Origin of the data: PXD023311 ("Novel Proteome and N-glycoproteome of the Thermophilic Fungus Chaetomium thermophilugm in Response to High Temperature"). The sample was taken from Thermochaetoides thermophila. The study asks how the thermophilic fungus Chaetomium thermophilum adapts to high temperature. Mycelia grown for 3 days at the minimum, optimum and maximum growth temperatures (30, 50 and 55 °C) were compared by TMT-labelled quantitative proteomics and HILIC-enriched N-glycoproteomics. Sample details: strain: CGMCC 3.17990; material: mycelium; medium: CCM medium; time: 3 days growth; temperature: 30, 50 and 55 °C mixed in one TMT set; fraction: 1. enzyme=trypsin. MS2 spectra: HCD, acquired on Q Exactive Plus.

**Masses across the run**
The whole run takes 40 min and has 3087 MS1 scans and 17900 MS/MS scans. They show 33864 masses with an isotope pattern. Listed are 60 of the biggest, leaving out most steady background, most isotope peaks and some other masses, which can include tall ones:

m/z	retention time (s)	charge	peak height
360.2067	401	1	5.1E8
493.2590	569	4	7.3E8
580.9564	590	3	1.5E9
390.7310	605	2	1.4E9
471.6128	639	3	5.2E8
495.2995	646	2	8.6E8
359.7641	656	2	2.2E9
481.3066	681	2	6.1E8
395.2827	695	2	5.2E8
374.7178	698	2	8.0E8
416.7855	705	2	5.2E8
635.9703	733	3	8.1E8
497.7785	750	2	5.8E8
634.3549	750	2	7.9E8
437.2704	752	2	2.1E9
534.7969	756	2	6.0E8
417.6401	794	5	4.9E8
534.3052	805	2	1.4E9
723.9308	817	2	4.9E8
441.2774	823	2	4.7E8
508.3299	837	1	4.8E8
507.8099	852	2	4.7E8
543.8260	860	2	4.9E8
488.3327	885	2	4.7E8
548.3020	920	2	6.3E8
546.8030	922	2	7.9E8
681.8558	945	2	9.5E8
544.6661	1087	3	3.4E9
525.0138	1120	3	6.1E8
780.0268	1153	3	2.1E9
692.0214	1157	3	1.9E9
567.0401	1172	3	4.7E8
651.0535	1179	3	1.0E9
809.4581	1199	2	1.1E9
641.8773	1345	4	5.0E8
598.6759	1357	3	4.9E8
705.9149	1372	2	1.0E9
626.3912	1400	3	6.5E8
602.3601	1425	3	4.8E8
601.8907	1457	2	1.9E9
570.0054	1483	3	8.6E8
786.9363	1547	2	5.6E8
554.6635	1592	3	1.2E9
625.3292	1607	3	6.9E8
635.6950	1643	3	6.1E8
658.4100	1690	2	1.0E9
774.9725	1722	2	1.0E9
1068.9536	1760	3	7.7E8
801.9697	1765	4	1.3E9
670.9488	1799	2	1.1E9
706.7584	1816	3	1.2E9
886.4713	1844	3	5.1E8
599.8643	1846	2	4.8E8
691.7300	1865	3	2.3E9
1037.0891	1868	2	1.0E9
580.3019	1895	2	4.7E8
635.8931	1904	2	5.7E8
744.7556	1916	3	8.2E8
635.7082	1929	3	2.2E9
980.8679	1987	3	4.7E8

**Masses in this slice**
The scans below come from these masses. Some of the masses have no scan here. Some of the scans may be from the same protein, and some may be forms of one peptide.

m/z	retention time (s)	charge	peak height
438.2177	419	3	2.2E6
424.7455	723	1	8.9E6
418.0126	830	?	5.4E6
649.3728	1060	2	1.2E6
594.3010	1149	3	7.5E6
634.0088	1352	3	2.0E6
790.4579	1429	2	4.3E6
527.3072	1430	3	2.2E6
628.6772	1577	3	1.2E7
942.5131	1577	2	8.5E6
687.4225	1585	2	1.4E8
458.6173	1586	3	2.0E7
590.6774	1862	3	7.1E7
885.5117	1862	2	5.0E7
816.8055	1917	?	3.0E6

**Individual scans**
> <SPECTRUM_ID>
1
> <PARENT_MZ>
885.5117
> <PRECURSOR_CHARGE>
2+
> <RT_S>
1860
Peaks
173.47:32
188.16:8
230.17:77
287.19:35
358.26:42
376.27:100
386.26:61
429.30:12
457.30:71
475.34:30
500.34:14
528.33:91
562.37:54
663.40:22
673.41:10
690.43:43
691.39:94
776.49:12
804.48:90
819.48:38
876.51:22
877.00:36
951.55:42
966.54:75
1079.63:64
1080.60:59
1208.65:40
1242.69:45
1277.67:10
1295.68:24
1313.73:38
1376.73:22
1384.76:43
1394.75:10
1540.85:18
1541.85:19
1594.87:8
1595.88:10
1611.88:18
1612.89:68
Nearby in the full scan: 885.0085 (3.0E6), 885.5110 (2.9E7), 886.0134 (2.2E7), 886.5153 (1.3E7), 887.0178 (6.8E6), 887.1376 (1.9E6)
Best candidate: [+229.1629]-GVAAYLFEQSVK[+229.1629] 0.99
Ions assigned:
  230.17 cleaved tag
  287.19 b1
  358.26 a2
  376.27 y1
  386.26 b2
  429.30 a3
  457.30 b3
  475.34 y2
  500.34 a4
  528.33 b4
  562.37 y3
  663.40 a5
  673.41 y4-NH3
  690.43 y4
  691.39 b5
  776.49 a6
  804.48 b6
  819.48 y5
  876.51 p-H2O++
  877.00 p-NH3++
  951.55 b7
  966.54 y6
  1079.63 y7
  1080.60 b8
  1208.65 b9
  1242.69 y8
  1277.67 b10-H2O
  1295.68 b10
  1313.73 y9
  1376.73 b11-H2O
  1384.76 y10
  1394.75 b11

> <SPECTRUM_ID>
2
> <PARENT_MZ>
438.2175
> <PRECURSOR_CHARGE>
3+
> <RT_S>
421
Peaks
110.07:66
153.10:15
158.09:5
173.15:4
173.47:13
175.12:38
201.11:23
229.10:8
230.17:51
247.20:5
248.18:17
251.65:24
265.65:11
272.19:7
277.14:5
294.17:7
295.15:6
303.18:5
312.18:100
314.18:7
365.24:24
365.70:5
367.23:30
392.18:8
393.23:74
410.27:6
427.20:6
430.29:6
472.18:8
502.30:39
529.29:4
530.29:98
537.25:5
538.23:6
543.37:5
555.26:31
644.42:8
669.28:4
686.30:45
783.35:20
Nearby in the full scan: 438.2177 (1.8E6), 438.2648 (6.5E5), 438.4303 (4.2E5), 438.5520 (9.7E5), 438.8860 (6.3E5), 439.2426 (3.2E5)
Best candidate: [+229.1629]-YHPMQDHR 0.99
Ions assigned:
  110.07 H immonium
  158.09 y1-NH3
  175.12 y1
  201.11 internal PM-CO
  229.10 internal PM
  230.17 cleaved tag
  265.65 b2++
  294.17 y2-H2O
  295.15 y2-NH3
  312.18 y2
  314.18 b3++
  365.24 a1
  392.18 y6++
  393.23 b1
  427.20 y3
  472.18 internal PMQD
  502.30 a2
  530.29 b2
  537.25 y4-H2O
  538.23 y4-NH3
  555.26 y4
  669.28 y5-NH3
  686.30 y5
  783.35 y6

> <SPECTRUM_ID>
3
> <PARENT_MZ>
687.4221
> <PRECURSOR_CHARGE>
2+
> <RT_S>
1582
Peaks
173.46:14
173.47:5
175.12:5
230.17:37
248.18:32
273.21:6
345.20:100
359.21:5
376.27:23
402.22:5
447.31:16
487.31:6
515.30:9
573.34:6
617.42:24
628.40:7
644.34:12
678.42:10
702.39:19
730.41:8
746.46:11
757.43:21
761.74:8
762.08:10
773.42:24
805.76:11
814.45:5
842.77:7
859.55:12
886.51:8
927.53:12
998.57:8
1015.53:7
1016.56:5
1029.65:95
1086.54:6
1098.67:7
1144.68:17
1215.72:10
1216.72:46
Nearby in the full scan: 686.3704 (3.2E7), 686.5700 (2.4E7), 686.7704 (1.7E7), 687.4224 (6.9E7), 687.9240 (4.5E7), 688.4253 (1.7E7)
Best candidate: [+229.1629]-N[+0.9840]GILEGLAK[+229.1629] 0.99
Ions assigned:
  230.17 cleaved tag
  345.20 b1
  376.27 y1
  402.22 b2
  447.31 y2
  487.31 a3
  515.30 b3
  617.42 y4
  678.42 p-H2O++
  746.46 y5
  757.43 b5
  814.45 b6
  859.55 y6
  927.53 b7
  998.57 b8
  1029.65 y8

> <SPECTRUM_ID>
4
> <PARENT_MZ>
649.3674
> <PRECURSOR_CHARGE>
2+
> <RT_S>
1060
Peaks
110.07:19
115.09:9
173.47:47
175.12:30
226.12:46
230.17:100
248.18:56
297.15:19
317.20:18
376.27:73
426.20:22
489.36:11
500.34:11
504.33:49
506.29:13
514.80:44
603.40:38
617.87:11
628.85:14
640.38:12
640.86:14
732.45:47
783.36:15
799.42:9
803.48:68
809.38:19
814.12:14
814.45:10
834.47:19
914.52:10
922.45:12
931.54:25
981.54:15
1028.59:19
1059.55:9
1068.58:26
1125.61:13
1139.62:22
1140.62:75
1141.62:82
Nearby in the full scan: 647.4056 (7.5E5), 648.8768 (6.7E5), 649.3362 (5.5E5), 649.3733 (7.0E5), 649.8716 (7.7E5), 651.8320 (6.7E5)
Best candidate: [+229.1629]-SFGQC[+57.0215]IK[+229.1629] 0.98
Ions assigned:
  230.17 cleaved tag
  317.20 b1
  376.27 y1
  489.36 y2
  640.38 p-H2O++
  640.86 p-NH3++
  809.38 b5
  834.47 y5
  922.45 b6
  981.54 y6

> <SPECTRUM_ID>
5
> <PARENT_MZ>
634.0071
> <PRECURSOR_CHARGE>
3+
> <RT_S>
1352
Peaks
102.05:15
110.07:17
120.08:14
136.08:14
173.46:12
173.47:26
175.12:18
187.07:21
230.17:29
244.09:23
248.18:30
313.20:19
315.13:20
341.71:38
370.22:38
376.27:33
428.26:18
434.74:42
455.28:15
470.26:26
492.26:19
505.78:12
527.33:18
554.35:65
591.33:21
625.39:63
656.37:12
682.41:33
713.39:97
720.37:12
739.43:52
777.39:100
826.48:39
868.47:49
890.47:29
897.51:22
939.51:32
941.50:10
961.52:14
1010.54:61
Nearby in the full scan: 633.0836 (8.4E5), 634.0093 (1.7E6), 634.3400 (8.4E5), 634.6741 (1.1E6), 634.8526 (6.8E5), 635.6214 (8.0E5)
Best candidate: [+229.1629]-GPAVAGGEAALGEVGIM[+15.9949]R 0.99
Ions assigned:
  102.05 E immonium
  175.12 y1
  187.07 internal GE
  230.17 cleaved tag
  244.09 internal GGE
  315.13 internal AGGE
  428.26 y4-CH4SO
  455.28 b3
  492.26 y4
  527.33 y5-CH4SO
  554.35 b4
  591.33 y5
  625.39 b5
  656.37 y6-CH4SO
  682.41 b6
  713.39 y7-CH4SO
  720.37 y6
  739.43 b7
  777.39 y7
  826.48 y8-CH4SO
  868.47 b8
  890.47 y8
  897.51 y9-CH4SO
  939.51 b9
  1010.54 b10

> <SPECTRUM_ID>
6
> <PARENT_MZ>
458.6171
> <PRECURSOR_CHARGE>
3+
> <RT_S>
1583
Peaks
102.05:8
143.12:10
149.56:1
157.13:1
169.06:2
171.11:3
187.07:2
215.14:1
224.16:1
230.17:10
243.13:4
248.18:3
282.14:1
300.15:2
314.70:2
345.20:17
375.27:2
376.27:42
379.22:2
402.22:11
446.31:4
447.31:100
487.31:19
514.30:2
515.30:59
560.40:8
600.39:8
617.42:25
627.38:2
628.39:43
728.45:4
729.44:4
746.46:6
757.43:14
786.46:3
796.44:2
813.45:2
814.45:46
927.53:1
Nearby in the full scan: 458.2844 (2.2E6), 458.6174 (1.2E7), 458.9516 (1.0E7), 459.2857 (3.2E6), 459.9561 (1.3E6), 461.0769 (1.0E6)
The same neutral mass as scan 3, at another charge and at about the same time. The peaks in common include scan 3's b3, b5, b6, b7, y1, y2, y4 and y5.
Best candidate: [+229.1629]-N[+0.9840]GILEGLAK[+229.1629] 0.99
Ions assigned:
  102.05 E immonium
  143.12 internal GI-CO
  169.06 internal EG-H2O
  171.11 internal GI
  187.07 internal EG
  215.14 internal LE-CO
  224.16 y2++
  230.17 cleaved tag
  243.13 internal LE
  282.14 internal LEG-H2O
  300.15 internal LEG
  345.20 b1
  376.27 y1
  402.22 b2
  447.31 y2
  487.31 a3
  515.30 b3
  560.40 y3
  600.39 y4-NH3
  617.42 y4
  628.39 b4
  728.45 y5-H2O
  729.44 y5-NH3
  746.46 y5
  757.43 b5
  786.46 a6
  796.44 b6-H2O
  814.45 b6
  927.53 b7

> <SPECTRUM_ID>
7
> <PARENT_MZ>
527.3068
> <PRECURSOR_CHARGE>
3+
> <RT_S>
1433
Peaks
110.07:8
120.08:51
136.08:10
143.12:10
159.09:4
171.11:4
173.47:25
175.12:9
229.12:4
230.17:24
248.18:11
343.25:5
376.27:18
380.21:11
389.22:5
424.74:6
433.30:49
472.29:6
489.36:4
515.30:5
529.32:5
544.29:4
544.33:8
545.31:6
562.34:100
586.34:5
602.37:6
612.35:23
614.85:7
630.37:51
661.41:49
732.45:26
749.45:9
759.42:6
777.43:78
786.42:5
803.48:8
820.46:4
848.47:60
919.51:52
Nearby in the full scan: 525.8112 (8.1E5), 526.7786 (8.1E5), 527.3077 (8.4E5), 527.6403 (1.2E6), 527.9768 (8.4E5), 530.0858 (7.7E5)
Best candidate: [+229.1629]-LEGTFAAVE[+57.0215]K[+229.1629] 0.90
Ions assigned:
  120.08 F immonium
  143.12 internal AV-CO
  171.11 internal AV
  230.17 cleaved tag
  343.25 b1
  376.27 y1
  389.22 internal FAAV
  472.29 b2
  529.32 b3
  544.33 y2-H2O
  545.31 y2-NH3
  562.34 y2
  602.37 a4
  612.35 b4-H2O
  630.37 b4
  661.41 y3
  732.45 y4
  759.42 b5-H2O
  777.43 b5
  803.48 y5
  848.47 b6
  919.51 b7

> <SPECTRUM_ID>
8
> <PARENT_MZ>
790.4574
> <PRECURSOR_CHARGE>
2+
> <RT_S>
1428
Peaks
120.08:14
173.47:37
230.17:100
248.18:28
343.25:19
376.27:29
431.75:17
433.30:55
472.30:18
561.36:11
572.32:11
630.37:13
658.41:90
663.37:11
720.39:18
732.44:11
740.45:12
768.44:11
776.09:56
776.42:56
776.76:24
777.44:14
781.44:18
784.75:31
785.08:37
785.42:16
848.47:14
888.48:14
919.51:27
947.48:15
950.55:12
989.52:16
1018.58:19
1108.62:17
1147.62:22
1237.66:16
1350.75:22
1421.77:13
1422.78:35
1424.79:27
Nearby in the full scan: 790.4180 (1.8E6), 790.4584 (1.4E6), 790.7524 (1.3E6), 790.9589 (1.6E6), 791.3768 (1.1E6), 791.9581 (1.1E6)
The same neutral mass as scan 7, in a different charge state and at about the same time. Recurring here: scan 7's b1, b2, b4, b5, b6, b7, y1 and y4.
Best candidate: [+229.1629]-LEGTFAAVE[+57.0215]K[+229.1629] 0.90
Ions assigned:
  120.08 F immonium
  230.17 cleaved tag
  343.25 b1
  376.27 y1
  472.30 b2
  630.37 b4
  732.44 y4
  777.44 b5
  848.47 b6
  919.51 b7
  950.55 y6
  1018.58 b8
  1108.62 y8
  1237.66 y9

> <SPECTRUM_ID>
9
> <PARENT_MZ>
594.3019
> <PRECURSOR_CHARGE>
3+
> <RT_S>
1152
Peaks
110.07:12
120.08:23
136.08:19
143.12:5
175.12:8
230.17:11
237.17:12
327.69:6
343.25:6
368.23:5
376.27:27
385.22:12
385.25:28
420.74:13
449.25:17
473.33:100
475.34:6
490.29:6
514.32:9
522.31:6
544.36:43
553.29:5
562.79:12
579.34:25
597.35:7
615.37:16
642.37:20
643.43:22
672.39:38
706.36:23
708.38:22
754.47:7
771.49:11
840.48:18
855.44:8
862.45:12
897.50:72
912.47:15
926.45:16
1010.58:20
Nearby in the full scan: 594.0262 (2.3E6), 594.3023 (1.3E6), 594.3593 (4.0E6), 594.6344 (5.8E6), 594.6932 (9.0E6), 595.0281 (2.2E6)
Best candidate: [+229.1629]-IM[+15.9949]TDYGFEGHPLR 0.99
Ions assigned:
  110.07 H immonium
  120.08 F immonium
  136.08 Y immonium
  175.12 y1
  230.17 cleaved tag
  343.25 b1
  368.23 y3-NH3
  385.25 y3
  490.29 b2
  522.31 y4
  579.34 y5
  642.37 b4-CH4SO
  706.36 b4
  708.38 y6
  855.44 y7
  862.45 b6-CH4SO
  912.47 y8
  926.45 b6
Probable co-eluting peptide: [+229.1629]-ANVTGPAGIQVAPK[+229.1629], charge 3, m/z 594.36; its peaks: y1 376.27, y2 473.33, b3 514.32, y3 544.36, b4 615.37, y4 643.43, b5 672.39, y5 771.49, b7 840.48, b8 897.50, b9 1010.58

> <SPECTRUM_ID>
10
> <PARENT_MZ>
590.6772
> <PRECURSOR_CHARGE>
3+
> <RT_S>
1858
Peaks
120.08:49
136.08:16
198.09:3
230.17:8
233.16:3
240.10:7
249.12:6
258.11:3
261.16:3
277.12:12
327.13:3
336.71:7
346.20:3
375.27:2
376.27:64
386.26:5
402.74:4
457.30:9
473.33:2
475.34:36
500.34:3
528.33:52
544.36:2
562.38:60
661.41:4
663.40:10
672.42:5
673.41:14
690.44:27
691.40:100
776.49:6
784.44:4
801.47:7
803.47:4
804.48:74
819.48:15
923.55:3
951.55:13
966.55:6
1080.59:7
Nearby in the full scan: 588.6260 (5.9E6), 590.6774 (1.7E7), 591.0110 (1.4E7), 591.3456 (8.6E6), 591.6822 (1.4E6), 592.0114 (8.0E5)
Same neutral mass as scan 1, at another charge and at about the same time. Recurring here: scan 1's b7, b8, y1, y2, y3, y4, y5 and y6.
Best candidate: [+229.1629]-GVAAYLFEQSVK[+229.1629] 0.99
Ions assigned:
  120.08 F immonium
  136.08 Y immonium
  230.17 cleaved tag
  233.16 internal LF-CO
  240.10 internal EQ-H2O
  249.12 internal FE-CO
  258.11 internal EQ
  261.16 internal LF
  277.12 internal FE
  336.71 y4-H2O++
  376.27 y1
  386.26 b2
  457.30 b3
  475.34 y2
  500.34 a4
  528.33 b4
  544.36 y3-H2O
  562.38 y3
  663.40 a5
  672.42 y4-H2O
  673.41 y4-NH3
  690.44 y4
  691.40 b5
  776.49 a6
  801.47 y5-H2O
  804.48 b6
  819.48 y5
  923.55 a7
  951.55 b7
  966.55 y6
  1080.59 b8

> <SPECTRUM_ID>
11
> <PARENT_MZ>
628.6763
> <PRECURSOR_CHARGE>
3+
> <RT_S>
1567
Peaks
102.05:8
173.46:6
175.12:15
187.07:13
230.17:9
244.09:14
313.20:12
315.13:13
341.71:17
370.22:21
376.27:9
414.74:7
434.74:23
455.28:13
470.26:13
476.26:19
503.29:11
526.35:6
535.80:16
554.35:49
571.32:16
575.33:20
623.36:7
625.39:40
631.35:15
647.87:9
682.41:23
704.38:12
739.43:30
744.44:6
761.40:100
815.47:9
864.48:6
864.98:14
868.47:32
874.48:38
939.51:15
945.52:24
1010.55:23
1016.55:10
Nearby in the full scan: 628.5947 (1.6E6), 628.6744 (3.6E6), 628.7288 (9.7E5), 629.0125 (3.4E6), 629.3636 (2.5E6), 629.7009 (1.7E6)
Compared with scan 5, the neutral mass is about 15.99 Da lighter. Recurring here: that scan's b4, b5, b6, b7, b8, b9, b10 and y1. Shifted by that mass: scan 5's y4 to 476.26, y5 to 575.33, y6 to 704.38, y7 to 761.40, y8 to 874.48.
Best candidate: [+229.1629]-GPAVAGGEAALGEVGIMR 0.99
Ions assigned:
  102.05 E immonium
  175.12 y1
  187.07 internal GE
  230.17 cleaved tag
  244.09 internal GGE
  315.13 internal AGGE
  455.28 b3
  476.26 y4
  526.35 a4
  554.35 b4
  575.33 y5
  625.39 b5
  682.41 b6
  704.38 y6
  739.43 b7
  761.40 y7
  868.47 b8
  874.48 y8
  939.51 b9
  945.52 y9
  1010.55 b10
  1016.55 y10
Probable co-eluting peptide: [+229.1629]-RLEAELEALQGTAVR, charge 3, m/z 629.03; its peaks: y5 503.29, y6 631.35, y7 744.44, y8 815.47

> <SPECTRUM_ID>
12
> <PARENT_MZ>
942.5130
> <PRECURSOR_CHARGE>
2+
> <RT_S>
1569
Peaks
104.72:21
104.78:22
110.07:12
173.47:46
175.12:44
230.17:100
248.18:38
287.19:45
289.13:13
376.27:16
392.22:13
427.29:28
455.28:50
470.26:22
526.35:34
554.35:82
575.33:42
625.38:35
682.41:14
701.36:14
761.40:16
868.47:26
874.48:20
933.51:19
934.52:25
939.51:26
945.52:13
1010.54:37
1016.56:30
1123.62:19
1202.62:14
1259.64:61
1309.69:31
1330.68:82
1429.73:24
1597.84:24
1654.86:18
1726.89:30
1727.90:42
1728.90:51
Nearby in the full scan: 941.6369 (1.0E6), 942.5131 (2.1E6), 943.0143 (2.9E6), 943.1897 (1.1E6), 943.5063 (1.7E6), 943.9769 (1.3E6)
Same neutral mass as scan 11, in a different charge state and at about the same time. Shared peaks include that scan's b9, b10, y1, y5, y7, y8, y9 and y10.
Best candidate: [+229.1629]-GPAVAGGEAALGEVGIMR 0.99
Ions assigned:
  175.12 y1
  230.17 cleaved tag
  287.19 b1
  289.13 y2-NH3
  427.29 a3
  455.28 b3
  526.35 a4
  554.35 b4
  575.33 y5
  625.38 b5
  682.41 b6
  761.40 y7
  868.47 b8
  874.48 y8
  933.51 p-H2O++
  939.51 b9
  945.52 y9
  1010.54 b10
  1016.56 y10
  1123.62 b11
  1202.62 y12
  1259.64 y13
  1309.69 b13
  1330.68 y14
  1429.73 y15
  1597.84 y17

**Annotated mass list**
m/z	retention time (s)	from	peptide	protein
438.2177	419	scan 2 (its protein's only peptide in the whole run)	[+229.1629]-YHPMQDHR	Zn(2)-C6 fungal-type domain-containing protein (G0SD53) (rests on one peptide)
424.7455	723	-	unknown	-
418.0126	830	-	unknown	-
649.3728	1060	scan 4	[+229.1629]-SFGQC[+57.0215]IK[+229.1629]	Neutral ceramidase (G0SA72)
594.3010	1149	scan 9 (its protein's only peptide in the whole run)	[+229.1629]-IM[+15.9949]TDYGFEGHPLR	NADH-ubiquinone oxidoreductase 30.4 kDa subunit-like protein (G0S8U1) (rests on one peptide)
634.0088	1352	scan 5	[+229.1629]-GPAVAGGEAALGEVGIM[+15.9949]R	AMP-dependent synthetase/ligase domain-containing protein (G0S7R4)
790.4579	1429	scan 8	[+229.1629]-LEGTFAAVE[+57.0215]K[+229.1629]	Neutral ceramidase (G0SA72)
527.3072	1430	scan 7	[+229.1629]-LEGTFAAVE[+57.0215]K[+229.1629]	Neutral ceramidase (G0SA72)
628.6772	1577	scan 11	[+229.1629]-GPAVAGGEAALGEVGIMR	AMP-dependent synthetase/ligase domain-containing protein (G0S7R4)
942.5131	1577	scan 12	[+229.1629]-GPAVAGGEAALGEVGIMR	AMP-dependent synthetase/ligase domain-containing protein (G0S7R4)
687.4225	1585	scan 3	[+229.1629]-N[+0.9840]GILEGLAK[+229.1629]	Neutral ceramidase (G0SA72)
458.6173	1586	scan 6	[+229.1629]-N[+0.9840]GILEGLAK[+229.1629]	Neutral ceramidase (G0SA72)
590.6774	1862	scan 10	[+229.1629]-GVAAYLFEQSVK[+229.1629]	Neutral ceramidase (G0SA72)
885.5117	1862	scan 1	[+229.1629]-GVAAYLFEQSVK[+229.1629]	Neutral ceramidase (G0SA72)
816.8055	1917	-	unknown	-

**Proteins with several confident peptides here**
- Scans 1, 3, 4, 6, 7, 8 and 10: 4 peptides of Neutral ceramidase (CTHT_0041230, G0SA72, Chaetomium thermophilum). These scans cover residues 129-137, 283-294, 630-636 and 663-672 of its 751 residues.